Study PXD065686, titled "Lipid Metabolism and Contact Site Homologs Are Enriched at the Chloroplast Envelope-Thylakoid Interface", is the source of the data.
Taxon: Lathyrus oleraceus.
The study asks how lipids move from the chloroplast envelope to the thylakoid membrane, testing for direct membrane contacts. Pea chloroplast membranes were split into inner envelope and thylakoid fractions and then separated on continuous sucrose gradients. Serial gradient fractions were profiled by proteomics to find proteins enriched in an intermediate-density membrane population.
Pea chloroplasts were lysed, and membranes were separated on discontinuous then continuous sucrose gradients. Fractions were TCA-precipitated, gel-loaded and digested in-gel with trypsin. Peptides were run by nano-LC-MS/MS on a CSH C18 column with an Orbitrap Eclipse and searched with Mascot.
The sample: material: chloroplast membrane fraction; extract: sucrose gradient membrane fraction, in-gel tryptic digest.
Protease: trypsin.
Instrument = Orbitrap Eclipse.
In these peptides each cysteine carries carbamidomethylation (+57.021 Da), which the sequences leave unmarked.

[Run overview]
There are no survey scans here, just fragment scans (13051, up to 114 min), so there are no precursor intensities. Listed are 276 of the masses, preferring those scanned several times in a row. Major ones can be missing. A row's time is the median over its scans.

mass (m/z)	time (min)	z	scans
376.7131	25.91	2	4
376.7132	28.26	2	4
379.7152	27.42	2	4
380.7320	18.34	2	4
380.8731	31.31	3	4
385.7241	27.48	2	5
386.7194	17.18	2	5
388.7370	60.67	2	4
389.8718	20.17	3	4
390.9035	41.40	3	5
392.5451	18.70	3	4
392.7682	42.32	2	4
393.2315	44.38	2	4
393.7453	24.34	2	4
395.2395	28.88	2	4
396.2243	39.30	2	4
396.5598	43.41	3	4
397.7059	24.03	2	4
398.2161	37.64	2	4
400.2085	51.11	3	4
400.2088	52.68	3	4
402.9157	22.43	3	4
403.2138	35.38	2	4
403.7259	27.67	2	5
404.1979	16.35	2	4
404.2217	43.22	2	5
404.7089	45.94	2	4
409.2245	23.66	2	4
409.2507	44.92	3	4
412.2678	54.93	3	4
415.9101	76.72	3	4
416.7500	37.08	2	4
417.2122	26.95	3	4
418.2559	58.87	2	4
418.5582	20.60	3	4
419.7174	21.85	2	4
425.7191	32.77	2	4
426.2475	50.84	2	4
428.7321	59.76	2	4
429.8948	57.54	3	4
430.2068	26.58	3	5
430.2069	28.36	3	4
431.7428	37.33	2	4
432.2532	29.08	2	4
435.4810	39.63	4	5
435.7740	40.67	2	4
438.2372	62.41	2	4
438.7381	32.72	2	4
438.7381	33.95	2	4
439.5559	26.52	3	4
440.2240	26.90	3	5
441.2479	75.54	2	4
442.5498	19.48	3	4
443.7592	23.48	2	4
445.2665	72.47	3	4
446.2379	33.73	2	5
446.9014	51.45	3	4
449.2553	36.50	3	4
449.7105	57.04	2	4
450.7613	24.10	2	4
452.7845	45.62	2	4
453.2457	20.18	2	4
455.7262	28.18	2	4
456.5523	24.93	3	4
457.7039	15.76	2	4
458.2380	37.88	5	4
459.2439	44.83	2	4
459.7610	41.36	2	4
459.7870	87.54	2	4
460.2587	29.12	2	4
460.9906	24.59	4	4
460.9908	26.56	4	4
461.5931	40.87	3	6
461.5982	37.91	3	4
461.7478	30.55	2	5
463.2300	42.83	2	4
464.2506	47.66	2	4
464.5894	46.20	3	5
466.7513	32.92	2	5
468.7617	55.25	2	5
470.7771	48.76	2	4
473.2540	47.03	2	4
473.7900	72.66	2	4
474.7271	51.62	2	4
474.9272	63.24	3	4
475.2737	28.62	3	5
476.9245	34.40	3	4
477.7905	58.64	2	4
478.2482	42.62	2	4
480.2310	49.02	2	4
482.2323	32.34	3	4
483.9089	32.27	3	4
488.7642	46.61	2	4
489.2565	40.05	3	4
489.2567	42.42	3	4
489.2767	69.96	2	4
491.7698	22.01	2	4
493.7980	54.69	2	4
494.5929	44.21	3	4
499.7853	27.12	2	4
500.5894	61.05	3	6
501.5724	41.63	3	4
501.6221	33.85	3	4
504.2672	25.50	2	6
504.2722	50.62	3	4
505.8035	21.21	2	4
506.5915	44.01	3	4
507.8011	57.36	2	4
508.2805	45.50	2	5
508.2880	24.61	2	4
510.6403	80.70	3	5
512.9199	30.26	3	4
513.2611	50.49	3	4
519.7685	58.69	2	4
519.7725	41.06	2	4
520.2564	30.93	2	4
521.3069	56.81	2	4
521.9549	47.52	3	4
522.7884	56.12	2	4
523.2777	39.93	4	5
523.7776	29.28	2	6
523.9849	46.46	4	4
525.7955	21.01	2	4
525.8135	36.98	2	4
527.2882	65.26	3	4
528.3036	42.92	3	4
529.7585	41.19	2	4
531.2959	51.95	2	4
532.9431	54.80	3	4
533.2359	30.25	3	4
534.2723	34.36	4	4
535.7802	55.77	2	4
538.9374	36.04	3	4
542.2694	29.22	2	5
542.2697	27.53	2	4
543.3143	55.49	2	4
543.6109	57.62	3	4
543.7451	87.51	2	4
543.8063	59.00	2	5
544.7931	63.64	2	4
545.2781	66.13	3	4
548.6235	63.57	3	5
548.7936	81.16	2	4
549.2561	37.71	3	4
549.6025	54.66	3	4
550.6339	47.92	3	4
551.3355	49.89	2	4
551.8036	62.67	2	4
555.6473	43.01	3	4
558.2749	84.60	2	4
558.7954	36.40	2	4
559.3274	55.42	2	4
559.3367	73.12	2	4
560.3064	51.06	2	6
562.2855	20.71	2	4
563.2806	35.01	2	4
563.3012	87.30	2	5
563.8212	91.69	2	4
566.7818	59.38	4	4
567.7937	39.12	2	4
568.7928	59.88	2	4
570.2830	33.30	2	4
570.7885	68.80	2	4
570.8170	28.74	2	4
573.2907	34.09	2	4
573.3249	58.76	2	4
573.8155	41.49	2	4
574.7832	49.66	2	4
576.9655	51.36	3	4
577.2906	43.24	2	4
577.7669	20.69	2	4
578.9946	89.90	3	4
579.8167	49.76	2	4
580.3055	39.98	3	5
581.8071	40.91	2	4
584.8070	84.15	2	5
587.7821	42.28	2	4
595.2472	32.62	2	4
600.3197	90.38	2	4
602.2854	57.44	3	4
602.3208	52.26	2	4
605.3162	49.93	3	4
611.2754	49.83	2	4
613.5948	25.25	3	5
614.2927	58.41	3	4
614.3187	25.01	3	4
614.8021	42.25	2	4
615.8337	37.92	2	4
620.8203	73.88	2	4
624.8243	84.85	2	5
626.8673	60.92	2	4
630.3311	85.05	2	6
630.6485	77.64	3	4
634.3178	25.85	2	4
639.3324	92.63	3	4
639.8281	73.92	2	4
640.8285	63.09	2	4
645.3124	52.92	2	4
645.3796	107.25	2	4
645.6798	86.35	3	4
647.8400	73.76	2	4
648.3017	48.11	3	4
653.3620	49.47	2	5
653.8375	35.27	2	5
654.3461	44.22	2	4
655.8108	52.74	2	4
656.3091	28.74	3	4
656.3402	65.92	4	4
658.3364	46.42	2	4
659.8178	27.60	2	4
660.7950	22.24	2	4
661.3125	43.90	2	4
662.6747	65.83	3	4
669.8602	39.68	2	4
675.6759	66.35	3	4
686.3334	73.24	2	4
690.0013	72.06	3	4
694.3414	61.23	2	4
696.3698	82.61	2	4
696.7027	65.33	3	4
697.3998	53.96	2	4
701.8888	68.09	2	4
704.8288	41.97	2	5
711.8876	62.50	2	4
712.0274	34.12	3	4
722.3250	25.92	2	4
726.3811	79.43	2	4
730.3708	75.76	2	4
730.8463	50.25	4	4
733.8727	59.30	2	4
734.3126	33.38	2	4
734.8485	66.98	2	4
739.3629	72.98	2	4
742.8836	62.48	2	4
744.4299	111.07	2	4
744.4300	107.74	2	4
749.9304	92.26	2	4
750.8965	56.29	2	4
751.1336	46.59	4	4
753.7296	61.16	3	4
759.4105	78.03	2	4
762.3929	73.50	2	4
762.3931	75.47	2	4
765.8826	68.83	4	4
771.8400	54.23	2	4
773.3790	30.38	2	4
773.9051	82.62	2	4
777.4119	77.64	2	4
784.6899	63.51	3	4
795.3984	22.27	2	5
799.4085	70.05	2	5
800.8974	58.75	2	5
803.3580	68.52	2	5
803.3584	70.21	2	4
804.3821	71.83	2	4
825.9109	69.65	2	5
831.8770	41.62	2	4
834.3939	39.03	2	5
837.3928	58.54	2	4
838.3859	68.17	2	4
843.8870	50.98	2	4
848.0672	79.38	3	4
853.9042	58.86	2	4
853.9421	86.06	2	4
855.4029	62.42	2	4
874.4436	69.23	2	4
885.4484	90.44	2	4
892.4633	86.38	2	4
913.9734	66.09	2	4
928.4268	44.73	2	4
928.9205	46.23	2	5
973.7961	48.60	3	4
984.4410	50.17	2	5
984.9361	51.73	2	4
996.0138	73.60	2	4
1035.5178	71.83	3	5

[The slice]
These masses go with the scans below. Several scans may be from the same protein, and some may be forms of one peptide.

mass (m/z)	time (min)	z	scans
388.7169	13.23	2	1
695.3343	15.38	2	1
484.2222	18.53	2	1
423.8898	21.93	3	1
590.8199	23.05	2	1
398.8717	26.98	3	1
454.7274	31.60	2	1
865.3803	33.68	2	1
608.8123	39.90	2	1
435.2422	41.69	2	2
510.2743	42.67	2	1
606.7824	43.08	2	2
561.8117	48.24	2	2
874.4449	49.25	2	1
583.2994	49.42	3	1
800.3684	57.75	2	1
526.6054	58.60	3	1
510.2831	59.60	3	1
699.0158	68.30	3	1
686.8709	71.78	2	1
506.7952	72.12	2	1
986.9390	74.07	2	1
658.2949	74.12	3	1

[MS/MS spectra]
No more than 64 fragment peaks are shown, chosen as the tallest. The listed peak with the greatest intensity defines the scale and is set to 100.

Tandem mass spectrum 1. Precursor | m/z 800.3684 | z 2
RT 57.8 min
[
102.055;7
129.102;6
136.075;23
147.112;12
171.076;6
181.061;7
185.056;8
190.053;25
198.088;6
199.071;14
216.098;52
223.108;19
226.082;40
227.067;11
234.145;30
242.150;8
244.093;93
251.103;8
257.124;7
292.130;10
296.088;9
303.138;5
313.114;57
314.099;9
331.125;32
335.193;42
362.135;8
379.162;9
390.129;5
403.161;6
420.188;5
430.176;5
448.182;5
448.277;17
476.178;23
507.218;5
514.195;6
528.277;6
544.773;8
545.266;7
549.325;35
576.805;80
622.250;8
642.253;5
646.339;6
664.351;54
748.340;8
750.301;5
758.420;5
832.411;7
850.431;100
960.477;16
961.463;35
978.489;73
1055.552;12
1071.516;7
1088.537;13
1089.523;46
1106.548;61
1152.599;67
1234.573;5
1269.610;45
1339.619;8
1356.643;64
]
Ions assigned: y1 at 147.112, y2 at 234.145, y3 at 335.193, y4 at 448.277, y5 at 549.325, y6 at 664.351, y7 at 850.431, y8 at 978.489, y9 at 1106.548, y10 at 1269.610, y11 at 1356.643, b2 at 244.093, b3 at 331.125, b5 at 622.250, b6 at 750.301, y1-H2O at 129.102, y6-H2O at 646.339, y8-H2O at 960.477, y8-NH3 at 961.463, y9-H2O at 1088.537, y9-NH3 at 1089.523, y9-H2O 2+ at 544.773, y9-NH3 2+ at 545.266, y11-NH3 at 1339.619, b2-H2O at 226.082, b2-NH3 at 227.067, b3-H2O at 313.114, b3-NH3 at 314.099, b4-H2O at 476.178, a2 at 216.098, int(SY-CO) at 223.108, int(SY) at 251.103, int(QQ) at 257.124, int(YQ) at 292.130, int(SYQ) at 379.162, int(WDT) at 403.161, int(YQQ) at 420.188, int(SYQQ) at 507.218, imm(E) at 102.055, imm(Y) at 136.075
What it could be:
* NESYQQWDTLTSK	99%
Protein: Maltose excess protein 1 (KIW84_075003, A0A9D4VSV7)

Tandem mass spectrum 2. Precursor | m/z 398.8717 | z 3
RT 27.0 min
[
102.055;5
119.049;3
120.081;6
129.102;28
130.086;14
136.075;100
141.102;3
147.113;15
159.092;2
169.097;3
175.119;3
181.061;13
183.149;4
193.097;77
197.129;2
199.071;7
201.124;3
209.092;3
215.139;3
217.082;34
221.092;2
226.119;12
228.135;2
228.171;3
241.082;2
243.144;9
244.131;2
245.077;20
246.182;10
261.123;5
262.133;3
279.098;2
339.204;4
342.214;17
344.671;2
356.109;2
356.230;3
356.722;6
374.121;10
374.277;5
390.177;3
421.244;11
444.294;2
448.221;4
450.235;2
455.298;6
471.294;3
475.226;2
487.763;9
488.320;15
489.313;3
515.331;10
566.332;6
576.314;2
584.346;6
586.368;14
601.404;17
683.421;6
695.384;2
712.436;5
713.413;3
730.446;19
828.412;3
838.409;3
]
Ions assigned: y1 at 147.113, y2 at 246.182, y3 at 374.277, y4 at 488.320, y5 at 601.404, y6 at 730.446, y8 2+ at 487.763, b2 at 221.092, y1-H2O at 129.102, y1-NH3 at 130.086, y2-H2O at 228.171, y4-NH3 at 471.294, y6-H2O at 712.436, y6-H2O 2+ at 356.722, y7-H2O 2+ at 421.244, a2 at 193.097, int(DE-CO) at 217.082, int(LN) at 228.135, int(NK) at 243.144, int(DE) at 245.077, int(YD) at 279.098, int(NKV) at 342.214, int(DEE-H2O) at 356.109, int(LNK) at 356.230, int(DEE) at 374.121, int(LNKV) at 455.298, imm(E) at 102.055, imm(Y) at 136.075
What it could be:
* GYDEELNKVK	99%
Protein: Uncharacterized protein (KIW84_064008, A0A9D4WBJ9)

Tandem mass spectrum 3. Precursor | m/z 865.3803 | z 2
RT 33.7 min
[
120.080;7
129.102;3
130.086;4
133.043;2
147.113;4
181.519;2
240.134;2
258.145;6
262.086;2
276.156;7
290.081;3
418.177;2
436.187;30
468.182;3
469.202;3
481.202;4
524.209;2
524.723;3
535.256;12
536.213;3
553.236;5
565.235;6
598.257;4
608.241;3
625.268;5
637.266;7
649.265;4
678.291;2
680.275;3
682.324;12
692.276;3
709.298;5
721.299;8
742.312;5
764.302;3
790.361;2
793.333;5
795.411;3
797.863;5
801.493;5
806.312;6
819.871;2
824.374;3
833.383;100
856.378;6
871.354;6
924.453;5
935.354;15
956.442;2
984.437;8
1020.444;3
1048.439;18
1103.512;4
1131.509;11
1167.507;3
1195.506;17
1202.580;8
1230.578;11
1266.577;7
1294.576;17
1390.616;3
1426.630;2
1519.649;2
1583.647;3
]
Ions assigned: y1 at 147.113, y2 at 276.156, y3 at 436.187, y4 at 535.256, y5 at 682.324, y6 at 795.411, y7 at 924.453, b7 at 806.312, b8 at 935.354, b8 2+ at 468.182, b9 at 1048.439, b9 2+ at 524.723, b10 at 1195.506, b10 2+ at 598.257, b11 at 1294.576, b13 at 1583.647, y1-H2O at 129.102, y1-NH3 at 130.086, y2-H2O at 258.145, y3-H2O at 418.177, b7-CH4SO at 742.312, b8-CH4SO at 871.354, b9-CH4SO at 984.437, b10-CH4SO at 1131.509, b11-CH4SO at 1230.578, b12-CH4SO at 1390.616, b13-CH4SO at 1519.649, a9 at 1020.444, a10 at 1167.507, a11 at 1266.577, parent-CH4SO 2+ at 833.383, parent-H2O 2+ at 856.378, imm(F) at 120.080, imm(C(cam)) at 133.043
What it could be:
* GREM[Oxidation]NSDEIFVCEK	99%
Protein: Uncharacterized protein (KIW84_063753, A0A9D4WAC1)

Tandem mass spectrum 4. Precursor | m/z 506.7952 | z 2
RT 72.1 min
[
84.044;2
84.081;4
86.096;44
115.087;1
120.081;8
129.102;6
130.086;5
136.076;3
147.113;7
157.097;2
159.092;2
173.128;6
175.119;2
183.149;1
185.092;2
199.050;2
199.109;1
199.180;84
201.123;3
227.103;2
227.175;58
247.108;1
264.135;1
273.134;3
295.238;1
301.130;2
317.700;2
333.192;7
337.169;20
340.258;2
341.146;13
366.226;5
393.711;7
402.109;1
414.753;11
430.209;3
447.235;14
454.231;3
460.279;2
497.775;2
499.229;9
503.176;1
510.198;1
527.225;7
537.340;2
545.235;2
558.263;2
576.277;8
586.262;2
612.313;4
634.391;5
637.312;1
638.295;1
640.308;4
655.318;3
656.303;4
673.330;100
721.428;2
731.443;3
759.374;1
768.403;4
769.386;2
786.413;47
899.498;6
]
Ions assigned: y1 at 147.113, y2 at 333.192, y3 at 447.235, y4 at 576.277, y5 at 673.330, y5 2+ at 337.169, y6 at 786.413, y6 2+ at 393.711, y7 at 899.498, b2 at 227.175, b3 at 340.258, y1-H2O at 129.102, y1-NH3 at 130.086, y3-NH3 at 430.209, y4-H2O at 558.263, y5-H2O at 655.318, y5-NH3 at 656.303, y6-H2O at 768.403, y6-NH3 at 769.386, a2 at 199.180, int(PE-CO) at 199.109, int(PE) at 227.103, int(NW-CO) at 273.134, int(NW) at 301.130, int(PEN) at 341.146, int(LPEN) at 454.231, int(PENW) at 527.225, imm(E-H2O) at 84.044, imm(K-NH3) at 84.081, imm(L/I) at 86.096, imm(W) at 159.092
What it could be:
* LLLPENWK	99%
Protein: Phytoene dehydrogenase (KIW84_052927, A0A9D4WQ12)

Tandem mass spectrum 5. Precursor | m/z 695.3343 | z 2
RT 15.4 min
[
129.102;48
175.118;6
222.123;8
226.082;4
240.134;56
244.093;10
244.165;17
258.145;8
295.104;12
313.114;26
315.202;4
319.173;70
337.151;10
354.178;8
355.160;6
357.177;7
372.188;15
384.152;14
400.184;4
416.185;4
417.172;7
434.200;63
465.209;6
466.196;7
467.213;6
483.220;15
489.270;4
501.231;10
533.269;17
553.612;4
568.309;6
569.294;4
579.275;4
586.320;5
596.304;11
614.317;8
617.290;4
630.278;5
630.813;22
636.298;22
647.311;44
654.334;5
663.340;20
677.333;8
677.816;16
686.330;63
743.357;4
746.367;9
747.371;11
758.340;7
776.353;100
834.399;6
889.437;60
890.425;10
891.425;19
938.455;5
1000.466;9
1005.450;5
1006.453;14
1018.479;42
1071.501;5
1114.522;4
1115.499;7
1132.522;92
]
Ions assigned: y1 at 175.118, y3 at 319.173, y4 at 434.200, y5 at 533.269, y6 at 647.311, y7 at 776.353, y8 at 889.437, y9 at 1018.479, y10 at 1132.522, y11 2+ at 630.813, b2 at 258.145, b3 at 372.188, b4 at 501.231, b5 at 614.317, b6 at 743.357, b9 at 1071.501, y4-H2O at 416.185, y4-NH3 at 417.172, y6-NH3 at 630.278, y7-H2O at 758.340, y9-H2O at 1000.466, y10-H2O at 1114.522, y10-NH3 at 1115.499, b2-H2O at 240.134, b3-H2O at 354.178, b3-NH3 at 355.160, b4-H2O at 483.220, b5-H2O at 596.304, b8-H2O at 938.455, a5 at 586.320, parent-H2O 2+ at 686.330, int(NE-H2O) at 226.082, int(NE) at 244.093, int(NEI) at 357.177
What it could be:
* EKNEIENVN[Deamidated]GSR	99%
Protein: Uncharacterized protein (KIW84_064008, A0A9D4WBJ9)

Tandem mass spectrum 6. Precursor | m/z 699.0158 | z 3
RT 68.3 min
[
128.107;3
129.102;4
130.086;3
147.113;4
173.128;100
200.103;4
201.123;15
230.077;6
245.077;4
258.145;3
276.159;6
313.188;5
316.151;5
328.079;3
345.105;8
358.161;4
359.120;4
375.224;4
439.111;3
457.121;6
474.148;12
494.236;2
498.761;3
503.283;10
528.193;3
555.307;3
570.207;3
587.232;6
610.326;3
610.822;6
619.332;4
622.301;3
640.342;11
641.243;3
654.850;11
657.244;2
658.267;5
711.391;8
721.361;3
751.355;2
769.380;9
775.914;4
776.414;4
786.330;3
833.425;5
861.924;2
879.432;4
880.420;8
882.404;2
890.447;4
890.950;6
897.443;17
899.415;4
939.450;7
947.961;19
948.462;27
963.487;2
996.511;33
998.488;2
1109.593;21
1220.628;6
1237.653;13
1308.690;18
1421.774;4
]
Ions assigned: y1 at 147.113, y3 at 375.224, y5 at 503.283, y6 at 640.342, y7 at 769.380, y8 at 897.443, y9 at 996.511, y9 2+ at 498.761, y10 at 1109.593, y11 at 1237.653, y11 2+ at 619.332, y12 at 1308.690, y12 2+ at 654.850, y13 at 1421.774, y13 2+ at 711.391, y14 2+ at 775.914, y15 2+ at 833.425, y16 2+ at 890.447, y17 2+ at 947.961, b2 at 201.123, b3 at 316.151, y1-H2O at 129.102, y1-NH3 at 130.086, y2-H2O at 258.145, y8-H2O at 879.432, y8-NH3 at 880.420, y11-NH3 at 1220.628, y11-H2O 2+ at 610.326, y11-NH3 2+ at 610.822, y17-NH3 2+ at 939.450, b5-NH3 at 528.193, a2 at 173.128, int(AQ) at 200.103, int(DN) at 230.077, int(DE) at 245.077, int(LAQ) at 313.188, int(DND) at 345.105, int(DEL) at 358.161, int(NDE) at 359.120, int(DNDE) at 474.148, int(VQEH) at 494.236, y14 2+ isotope at 776.414, y16 2+ isotope at 890.950, y17 2+ isotope at 948.462
What it could be:
* TVDNDELAQIVQEHGAVEK	99%
Protein: Small ribosomal subunit protein cS22 (KIW84_055717, A0A9D4WWD3)

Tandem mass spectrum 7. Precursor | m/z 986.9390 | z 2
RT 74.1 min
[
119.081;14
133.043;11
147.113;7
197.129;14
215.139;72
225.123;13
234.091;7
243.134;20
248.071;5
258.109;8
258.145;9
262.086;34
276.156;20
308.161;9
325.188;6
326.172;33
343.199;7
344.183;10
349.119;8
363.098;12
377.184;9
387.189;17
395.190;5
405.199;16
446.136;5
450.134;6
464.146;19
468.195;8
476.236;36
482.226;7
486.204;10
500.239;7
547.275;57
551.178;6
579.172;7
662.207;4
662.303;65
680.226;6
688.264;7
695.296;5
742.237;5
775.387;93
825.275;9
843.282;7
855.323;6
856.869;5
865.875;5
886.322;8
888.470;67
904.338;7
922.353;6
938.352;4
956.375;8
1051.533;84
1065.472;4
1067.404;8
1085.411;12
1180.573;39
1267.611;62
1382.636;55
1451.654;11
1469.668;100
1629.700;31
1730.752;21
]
Ions assigned: y1 at 147.113, y2 at 276.156, y3 at 405.199, y4 at 476.236, y5 at 547.275, y6 at 662.303, y7 at 775.387, y8 at 888.470, y9 at 1051.533, y10 at 1180.573, y11 at 1267.611, y12 at 1382.636, y13 at 1469.668, y14 at 1629.700, y15 at 1730.752, y15 2+ at 865.875, b2 at 243.134, b3 at 344.183, b8 at 922.353, b9 at 1085.411, y2-H2O at 258.145, y3-H2O at 387.189, y13-H2O at 1451.654, y15-H2O 2+ at 856.869, b2-H2O at 225.123, b3-H2O at 326.172, b4-H2O at 486.204, b6-H2O at 688.264, b8-H2O at 904.338, b9-H2O at 1067.404, a2 at 215.139, int(TC-CO) at 234.091, int(CS) at 248.071, int(DAA) at 258.109, int(TC) at 262.086, int(TCS) at 349.119, int(CSD) at 363.098, int(TCSD) at 464.146, imm(C(cam)) at 133.043
What it could be:
* EITCSDSEYILDAAEEK	99%
Protein: Ferredoxin-2 (Q7M258)

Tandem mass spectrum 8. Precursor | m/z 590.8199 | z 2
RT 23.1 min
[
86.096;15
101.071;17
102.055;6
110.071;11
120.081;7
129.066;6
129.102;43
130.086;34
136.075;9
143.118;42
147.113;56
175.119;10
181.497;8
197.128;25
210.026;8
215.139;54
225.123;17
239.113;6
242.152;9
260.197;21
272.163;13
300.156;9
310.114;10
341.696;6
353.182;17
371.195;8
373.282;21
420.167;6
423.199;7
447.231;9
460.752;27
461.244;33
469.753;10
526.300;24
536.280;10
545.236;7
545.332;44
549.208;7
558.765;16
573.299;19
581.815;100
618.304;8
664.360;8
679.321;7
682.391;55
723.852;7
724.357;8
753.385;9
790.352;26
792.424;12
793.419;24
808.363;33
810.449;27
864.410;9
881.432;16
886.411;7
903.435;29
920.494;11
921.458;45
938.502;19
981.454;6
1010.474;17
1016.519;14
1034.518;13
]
Ions assigned: y1 at 147.113, y2 at 260.197, y3 at 373.282, y5 at 545.332, y6 at 682.391, y6 2+ at 341.696, y7 at 810.449, y8 at 938.502, y8 2+ at 469.753, y9 2+ at 526.300, b3 at 371.195, b7 at 808.363, b8 at 921.458, b9 at 1034.518, y1-H2O at 129.102, y1-NH3 at 130.086, y7-H2O at 792.424, y7-NH3 at 793.419, y8-H2O at 920.494, y8-H2O 2+ at 460.752, y8-NH3 2+ at 461.244, b2-H2O at 225.123, b3-H2O at 353.182, b5-H2O at 618.304, b7-H2O at 790.352, b8-H2O at 903.435, b9-H2O at 1016.519, a1 at 102.055, a2 at 215.139, parent-H2O 2+ at 581.815, int(LQ) at 242.152, int(HGD) at 310.114, int(HGDL) at 423.199, imm(L/I) at 86.096, imm(Q) at 101.071, imm(H) at 110.071
What it could be:
* ELQQHGDLLK	99%
Protein: Uncharacterized protein (KIW84_064008, A0A9D4WBJ9)

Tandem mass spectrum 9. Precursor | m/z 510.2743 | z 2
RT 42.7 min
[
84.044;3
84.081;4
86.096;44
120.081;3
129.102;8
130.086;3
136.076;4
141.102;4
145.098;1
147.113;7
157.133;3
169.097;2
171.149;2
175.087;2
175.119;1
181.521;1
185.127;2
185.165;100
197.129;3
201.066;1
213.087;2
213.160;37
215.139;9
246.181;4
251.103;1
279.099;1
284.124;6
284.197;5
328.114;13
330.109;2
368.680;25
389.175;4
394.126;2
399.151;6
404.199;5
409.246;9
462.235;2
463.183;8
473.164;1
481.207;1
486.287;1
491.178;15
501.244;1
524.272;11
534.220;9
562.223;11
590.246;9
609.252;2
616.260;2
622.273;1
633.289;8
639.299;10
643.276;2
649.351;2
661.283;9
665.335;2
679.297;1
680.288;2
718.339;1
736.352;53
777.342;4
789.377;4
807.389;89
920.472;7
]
Ions assigned: y1 at 147.113, y2 at 246.181, y3 at 409.246, y4 at 524.272, y5 at 639.299, y6 at 736.352, y6 2+ at 368.680, y7 at 807.389, y7 2+ at 404.199, y8 at 920.472, b2 at 213.160, b3 at 284.197, y1-H2O at 129.102, y1-NH3 at 130.086, y5-NH3 at 622.273, y6-H2O at 718.339, y7-H2O at 789.377, a2 at 185.165, int(AP-CO) at 141.102, int(IA-CO) at 157.133, int(AP) at 169.097, int(IA) at 185.127, int(PD) at 213.087, int(DY-CO) at 251.103, int(DY) at 279.099, int(APD) at 284.124, int(PDD) at 328.114, int(DDY) at 394.126, int(APDD) at 399.151, int(PDDY) at 491.178, int(PDDYV) at 590.246, imm(K-NH3) at 84.081, imm(L/I) at 86.096, imm(Y) at 136.076
What it could be:
* VIAPDDYVK	99%
Protein: peptidylprolyl isomerase (KIW84_046351, A0A9D4XLM0)

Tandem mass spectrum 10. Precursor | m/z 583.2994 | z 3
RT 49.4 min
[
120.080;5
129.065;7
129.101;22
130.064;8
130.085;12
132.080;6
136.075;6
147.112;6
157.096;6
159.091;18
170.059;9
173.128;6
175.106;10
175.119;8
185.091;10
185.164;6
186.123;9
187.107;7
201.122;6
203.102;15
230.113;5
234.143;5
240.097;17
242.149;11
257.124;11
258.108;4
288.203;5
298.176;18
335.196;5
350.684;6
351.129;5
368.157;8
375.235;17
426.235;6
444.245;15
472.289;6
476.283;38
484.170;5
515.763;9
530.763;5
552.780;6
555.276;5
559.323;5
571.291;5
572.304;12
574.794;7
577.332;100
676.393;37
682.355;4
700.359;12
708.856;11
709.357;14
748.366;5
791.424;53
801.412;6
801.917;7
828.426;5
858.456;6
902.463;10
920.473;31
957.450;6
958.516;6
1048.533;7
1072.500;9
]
Ions assigned: y1 at 175.119, y2 at 288.203, y3 at 375.235, y4 at 476.283, y5 at 577.332, y6 at 676.393, y7 at 791.424, y8 at 920.473, y9 at 1048.533, b2 at 203.102, b4 at 444.245, b5 at 572.304, b6 at 700.359, b7 at 828.426, b8 at 957.450, b9 at 1072.500, y5-H2O at 559.323, y8-H2O at 902.463, y9-H2O 2+ at 515.763, b2-H2O at 185.091, b3-H2O at 298.176, b4-H2O at 426.235, b5-NH3 at 555.276, b6-H2O at 682.355, a2 at 175.106, int(VT-CO) at 173.128, int(VT) at 201.122, int(QE-CO) at 230.113, int(QE-H2O) at 240.097, int(LQ) at 242.149, int(QQ) at 257.124, int(QE) at 258.108
What it could be:
* TTLQQQQEDVTTSLR	99%
Protein: Uncharacterized protein (KIW84_014266, A0A9D5BMM8)

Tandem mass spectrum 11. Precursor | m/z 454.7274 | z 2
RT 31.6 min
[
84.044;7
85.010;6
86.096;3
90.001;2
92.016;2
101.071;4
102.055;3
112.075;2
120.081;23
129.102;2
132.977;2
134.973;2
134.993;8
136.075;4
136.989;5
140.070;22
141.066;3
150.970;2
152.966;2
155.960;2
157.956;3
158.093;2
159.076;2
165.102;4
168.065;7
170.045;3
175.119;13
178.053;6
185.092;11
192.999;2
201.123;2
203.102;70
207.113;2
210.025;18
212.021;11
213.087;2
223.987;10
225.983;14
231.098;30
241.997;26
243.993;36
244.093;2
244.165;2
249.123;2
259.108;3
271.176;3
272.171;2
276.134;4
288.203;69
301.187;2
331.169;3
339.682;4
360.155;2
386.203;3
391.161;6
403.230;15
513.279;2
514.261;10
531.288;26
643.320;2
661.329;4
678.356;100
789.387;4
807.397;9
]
Ions assigned: y1 at 175.119, y2 at 288.203, y3 at 403.230, y4 at 531.288, y5 at 678.356, y5 2+ at 339.682, y6 at 807.397, b2 at 231.098, y1-NH3 at 158.093, y2-NH3 at 271.176, y3-NH3 at 386.203, y4-H2O at 513.279, y4-NH3 at 514.261, y5-NH3 at 661.329, y5-NH3 2+ at 331.169, y6-H2O at 789.387, b2-H2O at 213.087, b3-H2O at 360.155, a2 at 203.102, int(QD) at 244.093, int(FQ) at 276.134, int(FQD) at 391.161, imm(E-H2O) at 84.044, imm(L/I) at 86.096, imm(Q) at 101.071, imm(E) at 102.055, imm(F) at 120.081
What it could be:
* TEFQDLR	99%
Protein: Uncharacterized protein (KIW84_014266, A0A9D5BMM8)

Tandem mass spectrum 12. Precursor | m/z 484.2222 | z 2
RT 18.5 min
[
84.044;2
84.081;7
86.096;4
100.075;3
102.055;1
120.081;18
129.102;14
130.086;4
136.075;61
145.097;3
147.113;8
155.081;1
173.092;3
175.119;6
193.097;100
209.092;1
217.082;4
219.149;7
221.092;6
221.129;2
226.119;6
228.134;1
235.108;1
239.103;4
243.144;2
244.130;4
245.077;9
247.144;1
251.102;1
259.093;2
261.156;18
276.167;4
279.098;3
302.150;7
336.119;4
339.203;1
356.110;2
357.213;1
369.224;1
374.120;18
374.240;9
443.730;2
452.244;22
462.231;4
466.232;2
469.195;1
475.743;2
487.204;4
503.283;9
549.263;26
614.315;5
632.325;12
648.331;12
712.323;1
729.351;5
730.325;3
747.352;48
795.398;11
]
Compared with scan 2, the neutral mass is about 227.16 Da lighter. The peaks in common include that scan's b2 and y1. Shifted by that mass: that scan's y4 to 261.156 (y2 here), y5 to 374.240 (y3 here), y6 to 503.283 (y4 here).
Ions assigned: y1 at 147.113, y2 at 261.156, y3 at 374.240, y4 at 503.283, y5 at 632.325, y6 at 747.352, b2 at 221.092, b3 at 336.119, y1-H2O at 129.102, y1-NH3 at 130.086, y2-H2O at 243.144, y2-NH3 at 244.130, y3-NH3 at 357.213, y5-H2O at 614.315, y6-NH3 at 730.325, a2 at 193.097, int(DE-CO) at 217.082, int(LN) at 228.134, int(DE) at 245.077, int(YD-CO) at 251.102, int(EE) at 259.093, int(YD) at 279.098, int(DEE-H2O) at 356.110, int(DEE) at 374.120, int(DEEL) at 487.204, imm(E-H2O) at 84.044, imm(K-NH3) at 84.081, imm(L/I) at 86.096, imm(E) at 102.055, imm(Y) at 136.075
What it could be:
* GYDEELNK	99%
Protein: Uncharacterized protein (KIW84_064008, A0A9D4WBJ9)

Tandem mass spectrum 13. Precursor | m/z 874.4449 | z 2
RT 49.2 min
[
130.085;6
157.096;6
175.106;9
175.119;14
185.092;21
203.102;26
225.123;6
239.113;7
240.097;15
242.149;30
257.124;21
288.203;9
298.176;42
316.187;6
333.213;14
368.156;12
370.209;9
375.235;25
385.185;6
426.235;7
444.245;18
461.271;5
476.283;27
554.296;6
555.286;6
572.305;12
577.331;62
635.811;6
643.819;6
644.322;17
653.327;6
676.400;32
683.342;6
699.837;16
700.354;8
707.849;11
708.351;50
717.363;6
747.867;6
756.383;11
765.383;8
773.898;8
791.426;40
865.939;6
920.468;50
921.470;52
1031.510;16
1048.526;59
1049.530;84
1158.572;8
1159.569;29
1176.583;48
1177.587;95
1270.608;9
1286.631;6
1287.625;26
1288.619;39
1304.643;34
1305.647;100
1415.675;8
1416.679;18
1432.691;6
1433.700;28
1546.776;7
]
Same neutral mass as scan 10, in a different charge state and at about the same time. Recurring here: scan 10's y2, y3, y4, y5, y6, y7, y8 and y9.
Ions assigned: y1 at 175.119, y2 at 288.203, y3 at 375.235, y4 at 476.283, y5 at 577.331, y6 at 676.400, y7 at 791.426, y8 at 920.468, y9 at 1048.526, y10 at 1176.583, y11 at 1304.643, y12 at 1432.691, b2 at 203.102, b3 at 316.187, b4 at 444.245, b5 at 572.305, y10-H2O at 1158.572, y10-NH3 at 1159.569, y11-H2O at 1286.631, y11-NH3 at 1287.625, y11-H2O 2+ at 643.819, y12-NH3 at 1415.675, y12-H2O 2+ at 707.849, b2-H2O at 185.092, b3-H2O at 298.176, b4-H2O at 426.235, b5-H2O at 554.296, b6-NH3 at 683.342, a2 at 175.106, parent-NH3 2+ at 865.939, int(LQ) at 242.149, int(QQ) at 257.124, int(LQQ) at 370.209, int(QQQ) at 385.185, y8 isotope at 921.470, y11-NH3 isotope at 1288.619
What it could be:
* TTLQQQQEDVTTSLR	99%
Protein: Uncharacterized protein (KIW84_014266, A0A9D5BMM8)

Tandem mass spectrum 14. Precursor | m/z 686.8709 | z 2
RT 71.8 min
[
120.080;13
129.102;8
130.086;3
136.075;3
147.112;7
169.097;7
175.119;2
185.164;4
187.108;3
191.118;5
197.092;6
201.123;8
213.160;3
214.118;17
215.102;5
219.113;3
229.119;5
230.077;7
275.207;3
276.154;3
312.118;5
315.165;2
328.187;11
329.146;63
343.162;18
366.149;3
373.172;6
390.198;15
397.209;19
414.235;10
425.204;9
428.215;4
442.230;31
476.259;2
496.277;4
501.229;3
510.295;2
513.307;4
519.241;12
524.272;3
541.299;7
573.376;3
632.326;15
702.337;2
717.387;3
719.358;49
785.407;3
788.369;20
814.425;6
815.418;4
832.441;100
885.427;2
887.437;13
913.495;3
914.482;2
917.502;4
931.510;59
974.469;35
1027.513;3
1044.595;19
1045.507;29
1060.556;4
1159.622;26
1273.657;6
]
Ions assigned: y1 at 147.112, y2 at 276.154, y3 at 390.198, y4 at 519.241, y5 at 632.326, y6 at 719.358, y7 at 832.441, y8 at 931.510, y9 at 1044.595, y10 at 1159.622, y11 at 1273.657, b2 at 214.118, b3 at 329.146, b4 at 442.230, b5 at 541.299, y1-H2O at 129.102, y1-NH3 at 130.086, y3-NH3 at 373.172, y4-H2O at 501.229, y6-NH3 at 702.337, y7-H2O at 814.425, y7-NH3 at 815.418, y8-H2O at 913.495, y8-NH3 at 914.482, b2-NH3 at 197.092, b3-NH3 at 312.118, b4-NH3 at 425.204, b5-NH3 at 524.272, a4 at 414.235, a5 at 513.307, int(LV-CO) at 185.164, int(LS) at 201.123, int(LV) at 213.160, int(DL) at 229.119, int(ND) at 230.077, int(DLV) at 328.187, int(NDL) at 343.162
What it could be:
* VNDLVLSLENEK	99%
Protein: Uncharacterized protein (KIW84_064008, A0A9D4WBJ9)

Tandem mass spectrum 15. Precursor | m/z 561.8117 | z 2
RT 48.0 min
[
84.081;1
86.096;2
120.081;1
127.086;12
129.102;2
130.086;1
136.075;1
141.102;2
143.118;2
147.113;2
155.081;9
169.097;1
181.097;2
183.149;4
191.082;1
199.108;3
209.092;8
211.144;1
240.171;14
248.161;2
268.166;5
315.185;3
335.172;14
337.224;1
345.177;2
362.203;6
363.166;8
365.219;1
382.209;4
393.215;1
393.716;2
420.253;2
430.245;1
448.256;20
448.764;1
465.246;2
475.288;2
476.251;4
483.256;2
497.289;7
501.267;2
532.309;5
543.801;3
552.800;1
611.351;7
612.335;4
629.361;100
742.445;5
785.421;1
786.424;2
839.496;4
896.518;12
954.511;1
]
Ions assigned: y1 at 147.113, y2 at 248.161, y3 at 362.203, y4 at 475.288, y5 at 532.309, y6 at 629.361, y6 2+ at 315.185, y7 at 742.445, y8 at 839.496, y8 2+ at 420.253, y9 at 896.518, y9 2+ at 448.764, y10 2+ at 497.289, y1-H2O at 129.102, y1-NH3 at 130.086, y3-NH3 at 345.177, y6-H2O at 611.351, y6-NH3 at 612.335, b2-H2O at 209.092, b4-H2O at 363.166, b5-H2O at 476.251, a2 at 199.108, int(PG-CO) at 127.086, int(PG) at 155.081, int(PL-CO) at 183.149, int(PL) at 211.144, int(GPL) at 268.166, int(PGPL) at 365.219, int(PGIN) at 382.209, int(PGINT) at 483.256, imm(K-NH3) at 84.081, imm(L/I) at 86.096
What it could be:
* EPGPLPGINTK	99%
Protein: lactoylglutathione lyase (KIW84_050742, A0A9D4WKA8)

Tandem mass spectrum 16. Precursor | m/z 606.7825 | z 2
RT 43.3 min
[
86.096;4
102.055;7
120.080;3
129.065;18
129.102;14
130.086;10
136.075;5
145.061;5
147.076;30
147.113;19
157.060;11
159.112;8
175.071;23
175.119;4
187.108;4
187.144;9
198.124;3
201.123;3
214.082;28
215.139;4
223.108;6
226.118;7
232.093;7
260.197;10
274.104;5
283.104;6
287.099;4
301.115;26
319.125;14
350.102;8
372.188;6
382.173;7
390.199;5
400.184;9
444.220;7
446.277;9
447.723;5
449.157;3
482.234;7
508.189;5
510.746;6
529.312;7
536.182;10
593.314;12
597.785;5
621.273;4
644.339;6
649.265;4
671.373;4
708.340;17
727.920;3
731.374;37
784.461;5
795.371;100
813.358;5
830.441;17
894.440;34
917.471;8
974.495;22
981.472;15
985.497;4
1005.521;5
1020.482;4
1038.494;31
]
Ions assigned: y1 at 147.113, y2 at 260.197, y3 at 446.277, y4 at 593.314, y5 at 708.340, y6 at 795.371, y7 at 894.440, y7 2+ at 447.723, y8 at 981.472, y9 at 1038.494, b2 at 175.071, b3 at 232.093, b4 at 319.125, y1-H2O at 129.102, y1-NH3 at 130.086, y4-CH4SO at 529.312, y5-CH4SO at 644.339, y6-CH4SO at 731.374, y7-CH4SO at 830.441, y8-CH4SO at 917.471, y8-H2O 2+ at 482.234, y9-CH4SO at 974.495, y9-H2O at 1020.482, y9-H2O 2+ at 510.746, b2-H2O at 157.060, b3-H2O at 214.082, b4-H2O at 301.115, b5-H2O at 400.184, a2 at 147.076, int(SG) at 145.061, int(SV-CO) at 159.112, int(SV) at 187.108, int(SDM[Oxidation]) at 350.102, int(SDM[Oxidation]W) at 536.182, imm(L/I) at 86.096
What it could be:
* SSGSVSDM[Oxidation]WIK	99%
Protein: ATP-dependent Clp protease proteolytic subunit (KIW84_065795, A0A9D5AAQ2)

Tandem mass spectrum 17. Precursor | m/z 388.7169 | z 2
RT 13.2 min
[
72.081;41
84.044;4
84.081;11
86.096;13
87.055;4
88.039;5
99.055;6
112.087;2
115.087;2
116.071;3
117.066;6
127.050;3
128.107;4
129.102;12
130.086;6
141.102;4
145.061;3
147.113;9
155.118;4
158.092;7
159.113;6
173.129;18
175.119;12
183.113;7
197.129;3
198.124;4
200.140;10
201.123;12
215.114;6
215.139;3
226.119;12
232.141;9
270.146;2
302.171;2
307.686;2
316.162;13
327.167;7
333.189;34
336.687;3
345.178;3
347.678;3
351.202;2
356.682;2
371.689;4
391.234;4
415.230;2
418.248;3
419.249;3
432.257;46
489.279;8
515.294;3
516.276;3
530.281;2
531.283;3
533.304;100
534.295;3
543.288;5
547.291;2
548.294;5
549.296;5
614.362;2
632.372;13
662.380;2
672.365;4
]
Ions assigned: y1 at 175.119, y2 at 232.141, y3 at 333.189, y4 at 432.257, y5 at 533.304, y6 at 632.372, b2 at 145.061, b4 at 345.178, y1-NH3 at 158.092, y2-NH3 at 215.114, y3-NH3 at 316.162, y4-NH3 at 415.230, y5-H2O at 515.294, y5-NH3 at 516.276, y6-H2O at 614.362, y6-H2O 2+ at 307.686, y7-H2O 2+ at 351.202, b2-H2O at 127.050, b3-H2O at 226.119, b4-H2O at 327.167, a2 at 117.066, int(VT-CO) at 173.129, int(VT-H2O) at 183.113, int(VT) at 201.123, int(TVT) at 302.171, imm(V) at 72.081, imm(R-NH3) at 112.087
What it could be:
* GSVTVTGR	99%
Protein: argininosuccinate synthase (KIW84_042023, A0A9D4XBQ5)

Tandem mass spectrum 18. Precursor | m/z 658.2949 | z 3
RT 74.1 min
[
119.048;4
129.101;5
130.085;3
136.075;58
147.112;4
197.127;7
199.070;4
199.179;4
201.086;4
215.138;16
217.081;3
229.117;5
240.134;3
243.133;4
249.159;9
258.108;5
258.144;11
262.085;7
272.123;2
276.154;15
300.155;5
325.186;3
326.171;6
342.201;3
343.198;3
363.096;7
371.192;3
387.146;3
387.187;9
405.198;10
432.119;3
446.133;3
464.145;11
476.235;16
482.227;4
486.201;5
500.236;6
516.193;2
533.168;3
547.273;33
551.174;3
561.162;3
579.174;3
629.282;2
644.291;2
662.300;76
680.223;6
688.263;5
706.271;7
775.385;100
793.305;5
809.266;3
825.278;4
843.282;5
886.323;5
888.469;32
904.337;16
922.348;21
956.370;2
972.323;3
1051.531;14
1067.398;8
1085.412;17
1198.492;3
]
Same neutral mass as scan 7, in a different charge state and at about the same time. The peaks in common include scan 7's y2, y3, y4, y5, y6, y7, y8 and y9.
Ions assigned: y1 at 147.112, y2 at 276.154, y3 at 405.198, y4 at 476.235, y5 at 547.273, y6 at 662.300, y7 at 775.385, y8 at 888.469, y9 at 1051.531, b2 at 243.133, b6 at 706.271, b7 at 793.305, b8 at 922.348, b9 at 1085.412, b10 at 1198.492, y1-H2O at 129.101, y1-NH3 at 130.085, y2-H2O at 258.144, y3-H2O at 387.187, y6-H2O at 644.291, b3-H2O at 326.171, b4-H2O at 486.201, b6-H2O at 688.263, b8-H2O at 904.337, b9-H2O at 1067.398, a2 at 215.138, int(SE-H2O) at 199.070, int(AE) at 201.086, int(SE) at 217.081, int(LD) at 229.117, int(DAA) at 258.108, int(TC) at 262.085, int(AAE) at 272.123, int(LDA) at 300.155, int(ILD) at 342.201, int(CSD) at 363.096, int(LDAA) at 371.192, int(TCSD) at 464.145, imm(Y) at 136.075
What it could be:
* EITCSDSEYILDAAEEK	99%
Protein: Ferredoxin-2 (Q7M258)

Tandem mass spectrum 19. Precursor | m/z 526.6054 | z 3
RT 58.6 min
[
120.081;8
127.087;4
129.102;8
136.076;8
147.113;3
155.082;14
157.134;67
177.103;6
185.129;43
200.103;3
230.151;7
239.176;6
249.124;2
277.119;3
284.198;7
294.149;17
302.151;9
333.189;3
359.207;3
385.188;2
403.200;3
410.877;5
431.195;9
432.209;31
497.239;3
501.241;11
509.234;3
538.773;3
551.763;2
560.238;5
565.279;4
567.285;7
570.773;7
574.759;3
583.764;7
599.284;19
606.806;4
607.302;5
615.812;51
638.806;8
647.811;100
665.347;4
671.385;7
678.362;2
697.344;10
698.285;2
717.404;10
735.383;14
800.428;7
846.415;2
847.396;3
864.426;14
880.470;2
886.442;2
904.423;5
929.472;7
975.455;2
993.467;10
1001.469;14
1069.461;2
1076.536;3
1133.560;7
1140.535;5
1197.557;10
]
Ions assigned: y1 at 147.113, y2 at 294.149, y4 at 565.279, y5 at 678.362, y6 at 735.383, y7 at 864.426, y8 at 993.467, y8 2+ at 497.239, y9 at 1140.535, y9 2+ at 570.773, y10 at 1197.557, y10 2+ at 599.284, y11 2+ at 647.811, y11 3+ at 432.209, y12 2+ at 697.344, b2 at 185.129, b3 at 284.198, y1-H2O at 129.102, y2-CH4SO at 230.151, y2-NH3 at 277.119, y6-CH4SO at 671.385, y7-CH4SO at 800.428, y7-H2O at 846.415, y7-NH3 at 847.396, y8-CH4SO at 929.472, y8-H2O at 975.455, y9-CH4SO at 1076.536, y9-CH4SO 2+ at 538.773, y10-CH4SO at 1133.560, y10-CH4SO 2+ at 567.285, y11-CH4SO 2+ at 615.812, y11-H2O 2+ at 638.806, y12-CH4SO 2+ at 665.347, a2 at 157.134, int(PG-CO) at 127.087, int(PG) at 155.082, int(PGF) at 302.151, int(PGFE) at 431.195, int(PGFEE) at 560.238, imm(F) at 120.081
What it could be:
* ALVPGFEEGIRDM[Oxidation]K	99%
Protein: peptidylprolyl isomerase (KIW84_046351, A0A9D4XLM0)

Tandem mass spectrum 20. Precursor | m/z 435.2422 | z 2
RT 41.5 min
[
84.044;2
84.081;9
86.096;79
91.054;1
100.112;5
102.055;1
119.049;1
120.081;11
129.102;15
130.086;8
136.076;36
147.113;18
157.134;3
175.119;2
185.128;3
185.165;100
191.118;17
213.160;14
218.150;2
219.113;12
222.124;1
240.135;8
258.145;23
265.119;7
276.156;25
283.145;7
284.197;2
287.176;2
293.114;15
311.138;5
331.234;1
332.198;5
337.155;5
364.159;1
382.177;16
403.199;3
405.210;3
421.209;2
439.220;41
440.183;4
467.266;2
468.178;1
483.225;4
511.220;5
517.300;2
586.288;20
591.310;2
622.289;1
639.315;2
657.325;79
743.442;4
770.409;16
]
Ions assigned: y1 at 147.113, y2 at 276.156, y3 at 439.220, y4 at 586.288, y5 at 657.325, y6 at 770.409, b2 at 213.160, b3 at 284.197, y1-H2O at 129.102, y1-NH3 at 130.086, y2-H2O at 258.145, y3-H2O at 421.209, y5-H2O at 639.315, a2 at 185.165, int(IA-CO) at 157.134, int(IA) at 185.128, int(AF-CO) at 191.118, int(AF) at 219.113, int(YE-CO) at 265.119, int(FY-CO) at 283.145, int(YE) at 293.114, int(FY) at 311.138, int(IAF) at 332.198, int(AFY) at 382.177, int(FYE) at 440.183, int(AFYE) at 511.220, imm(E-H2O) at 84.044, imm(K-NH3) at 84.081, imm(L/I) at 86.096, imm(E) at 102.055, imm(F) at 120.081, imm(Y) at 136.076
What it could be:
* VIAFYEK	99%
Protein: lactoylglutathione lyase (KIW84_050742, A0A9D4WKA8)

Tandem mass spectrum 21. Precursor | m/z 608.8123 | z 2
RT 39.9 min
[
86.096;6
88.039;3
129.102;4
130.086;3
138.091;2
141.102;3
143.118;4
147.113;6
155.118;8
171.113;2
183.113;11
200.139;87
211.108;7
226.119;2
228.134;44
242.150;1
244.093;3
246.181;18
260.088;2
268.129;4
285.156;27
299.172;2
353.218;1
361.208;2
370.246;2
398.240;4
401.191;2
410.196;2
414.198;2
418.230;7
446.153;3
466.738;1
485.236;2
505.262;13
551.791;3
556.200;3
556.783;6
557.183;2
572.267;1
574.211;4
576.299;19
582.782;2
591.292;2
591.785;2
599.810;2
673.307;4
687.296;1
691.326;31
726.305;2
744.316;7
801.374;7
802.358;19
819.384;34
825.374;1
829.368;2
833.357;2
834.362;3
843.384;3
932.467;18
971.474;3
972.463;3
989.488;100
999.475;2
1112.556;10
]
Ions assigned: y1 at 147.113, y2 at 246.181, y3 at 361.208, y4 at 418.230, y5 at 505.262, y6 at 576.299, y7 at 691.326, y8 at 819.384, y8 2+ at 410.196, y9 at 932.467, y9 2+ at 466.738, y10 at 989.488, y11 2+ at 551.791, b2 at 228.134, b3 at 285.156, b4 at 398.240, y1-H2O at 129.102, y1-NH3 at 130.086, y8-H2O at 801.374, y8-NH3 at 802.358, y8-H2O 2+ at 401.191, y10-H2O at 971.474, y10-NH3 at 972.463, b2-NH3 at 211.108, b3-NH3 at 268.129, a2 at 200.139, a4 at 370.246, parent-H2O 2+ at 599.810, int(LG-CO) at 143.118, int(LG) at 171.113, int(LQ) at 242.150, int(QD) at 244.093, int(SGD) at 260.088, int(GLQ) at 299.172, int(GLQD) at 414.198, imm(L/I) at 86.096, imm(D) at 88.039
What it could be:
* NLGLQDASGDVK	99%
Protein: Uncharacterized protein (KIW84_014266, A0A9D5BMM8)

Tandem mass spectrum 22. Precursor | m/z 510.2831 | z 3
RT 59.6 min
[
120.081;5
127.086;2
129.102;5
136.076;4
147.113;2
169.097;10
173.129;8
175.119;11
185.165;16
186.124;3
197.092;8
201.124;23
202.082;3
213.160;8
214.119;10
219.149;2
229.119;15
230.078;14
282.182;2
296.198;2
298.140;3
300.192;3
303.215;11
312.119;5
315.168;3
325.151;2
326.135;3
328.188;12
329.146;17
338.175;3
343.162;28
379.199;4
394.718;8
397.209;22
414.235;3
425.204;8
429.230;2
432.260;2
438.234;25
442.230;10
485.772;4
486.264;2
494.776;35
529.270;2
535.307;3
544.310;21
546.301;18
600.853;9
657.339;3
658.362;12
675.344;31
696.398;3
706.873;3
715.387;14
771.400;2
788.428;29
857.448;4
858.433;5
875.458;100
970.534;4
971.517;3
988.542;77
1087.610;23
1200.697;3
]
Relative to scan 14, the neutral mass is about 156.10 Da heavier. The peaks in common include scan 14's b2, b3 and b4. Shifted by that mass: scan 14's y1 to 303.215 (y2 here), y2 to 432.260 (y3 here), y3 to 546.301 (y4 here), y4 to 675.344 (y5 here), y5 to 788.428 (y6 here).
Ions assigned: y1 at 175.119, y2 at 303.215, y3 at 432.260, y4 at 546.301, y5 at 675.344, y5 2+ at 338.175, y6 at 788.428, y6 2+ at 394.718, y7 at 875.458, y7 2+ at 438.234, y8 at 988.542, y8 2+ at 494.776, y9 at 1087.610, y9 2+ at 544.310, y10 at 1200.697, y10 2+ at 600.853, y11 2+ at 658.362, y12 2+ at 715.387, b2 at 214.119, b3 at 329.146, b4 at 442.230, y4-NH3 at 529.270, y5-H2O at 657.339, y6-NH3 at 771.400, y7-H2O at 857.448, y7-NH3 at 858.433, y7-H2O 2+ at 429.230, y8-H2O at 970.534, y8-NH3 at 971.517, y8-H2O 2+ at 485.772, y8-NH3 2+ at 486.264, y9-H2O 2+ at 535.307, y12-NH3 2+ at 706.873, b2-NH3 at 197.092, b3-NH3 at 312.119, b4-NH3 at 425.204, a2 at 186.124, a4 at 414.235, int(LS-CO) at 173.129, int(LV-CO) at 185.165, int(LS) at 201.124, int(ND-CO) at 202.082, int(LV) at 213.160, int(DL) at 229.119, int(ND) at 230.078, int(VLS-H2O) at 282.182, int(VLS) at 300.192, int(DLV) at 328.188, int(NDL) at 343.162
What it could be:
* VNDLVLSLENEKR	99%
Protein: Uncharacterized protein (KIW84_064008, A0A9D4WBJ9)

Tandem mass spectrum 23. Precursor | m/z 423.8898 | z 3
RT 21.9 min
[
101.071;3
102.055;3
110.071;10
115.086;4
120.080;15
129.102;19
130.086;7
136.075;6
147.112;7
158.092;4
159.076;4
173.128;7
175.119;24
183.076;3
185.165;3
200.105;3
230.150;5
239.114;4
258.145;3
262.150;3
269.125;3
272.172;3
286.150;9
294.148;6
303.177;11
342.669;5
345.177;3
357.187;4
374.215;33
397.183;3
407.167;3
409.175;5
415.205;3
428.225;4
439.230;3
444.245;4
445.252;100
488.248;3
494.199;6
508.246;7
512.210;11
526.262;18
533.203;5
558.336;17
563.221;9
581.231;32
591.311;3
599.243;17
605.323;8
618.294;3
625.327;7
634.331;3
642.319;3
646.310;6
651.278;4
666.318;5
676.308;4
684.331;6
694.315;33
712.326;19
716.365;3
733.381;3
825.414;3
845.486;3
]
Ions assigned: y1 at 175.119, y2 at 303.177, y3 at 374.215, y4 at 445.252, y5 at 558.336, y8 at 845.486, b5 at 512.210, b6 at 599.243, b7 at 712.326, b8 at 825.414, y1-NH3 at 158.092, y2-NH3 at 286.150, y3-NH3 at 357.187, y4-NH3 at 428.225, b4-H2O at 407.167, b5-H2O at 494.199, b6-H2O at 581.231, b7-H2O at 694.315, a2 at 159.076, a7 at 684.331, int(AQ) at 200.105, int(TH) at 239.114, int(ATHS) at 397.183, imm(Q) at 101.071, imm(H) at 110.071
What it could be:
* DATHSSLIAAQR	99%
Protein: Uncharacterized protein (KIW84_064008, A0A9D4WBJ9)
Another precursor seems to contribute: KEDCIVSTYR, charge 3, m/z 424.21; its peaks: b2 at 258.145, y3 at 439.230, y4 at 526.262, b4 at 533.203, y5 at 625.327

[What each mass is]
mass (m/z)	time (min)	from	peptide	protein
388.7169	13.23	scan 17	GSVTVTGR	argininosuccinate synthase (A0A9D4XBQ5)
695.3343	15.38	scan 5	EKNEIENVN[Deamidated]GSR	Uncharacterized protein (A0A9D4WBJ9)
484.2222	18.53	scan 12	GYDEELNK	Uncharacterized protein (A0A9D4WBJ9)
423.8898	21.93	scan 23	DATHSSLIAAQR	Uncharacterized protein (A0A9D4WBJ9)
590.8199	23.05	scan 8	ELQQHGDLLK	Uncharacterized protein (A0A9D4WBJ9)
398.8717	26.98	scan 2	GYDEELNKVK	Uncharacterized protein (A0A9D4WBJ9)
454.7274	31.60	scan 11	TEFQDLR	Uncharacterized protein (A0A9D5BMM8)
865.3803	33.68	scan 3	GREM[Oxidation]NSDEIFVCEK	Uncharacterized protein (A0A9D4WAC1)
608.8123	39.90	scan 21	NLGLQDASGDVK	Uncharacterized protein (A0A9D5BMM8)
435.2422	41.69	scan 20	VIAFYEK	lactoylglutathione lyase (A0A9D4WKA8)
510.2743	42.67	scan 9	VIAPDDYVK	peptidylprolyl isomerase (A0A9D4XLM0)
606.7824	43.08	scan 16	SSGSVSDM[Oxidation]WIK	ATP-dependent Clp protease proteolytic subunit (A0A9D5AAQ2)
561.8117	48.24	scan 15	EPGPLPGINTK	lactoylglutathione lyase (A0A9D4WKA8)
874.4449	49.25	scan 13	TTLQQQQEDVTTSLR	Uncharacterized protein (A0A9D5BMM8)
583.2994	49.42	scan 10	TTLQQQQEDVTTSLR	Uncharacterized protein (A0A9D5BMM8)
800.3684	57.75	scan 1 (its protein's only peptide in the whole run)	NESYQQWDTLTSK	Maltose excess protein 1 (A0A9D4VSV7) (rests on one peptide)
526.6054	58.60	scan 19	ALVPGFEEGIRDM[Oxidation]K	peptidylprolyl isomerase (A0A9D4XLM0)
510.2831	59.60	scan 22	VNDLVLSLENEKR	Uncharacterized protein (A0A9D4WBJ9)
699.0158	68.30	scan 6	TVDNDELAQIVQEHGAVEK	Small ribosomal subunit protein cS22 (A0A9D4WWD3)
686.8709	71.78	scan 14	VNDLVLSLENEK	Uncharacterized protein (A0A9D4WBJ9)
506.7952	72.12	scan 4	LLLPENWK	Phytoene dehydrogenase (A0A9D4WQ12)
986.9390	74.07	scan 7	EITCSDSEYILDAAEEK	Ferredoxin-2 (Q7M258)
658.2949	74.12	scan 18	EITCSDSEYILDAAEEK	Ferredoxin-2 (Q7M258)

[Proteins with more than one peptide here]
- Scans 2, 5, 8, 12, 14, 22 and 23: 7 peptides of Uncharacterized protein (KIW84_064008, A0A9D4WBJ9). These scans cover residues 121-133, 190-201, 211-220, 421-430 and 556-567 of its 686 residues.
- Scans 9 and 19: 2 peptides of peptidylprolyl isomerase (KIW84_046351, A0A9D4XLM0). These scans cover residues 122-130 and 186-199 of its 254 residues.
- Scans 10, 11, 13 and 21: 3 peptides of Uncharacterized protein (KIW84_014266, A0A9D5BMM8). These scans cover residues 111-144 of its 175 residues.
- Scans 15 and 20: 2 peptides of lactoylglutathione lyase (KIW84_050742, A0A9D4WKA8). These scans cover residues 236-242 and 319-329 of its 354 residues.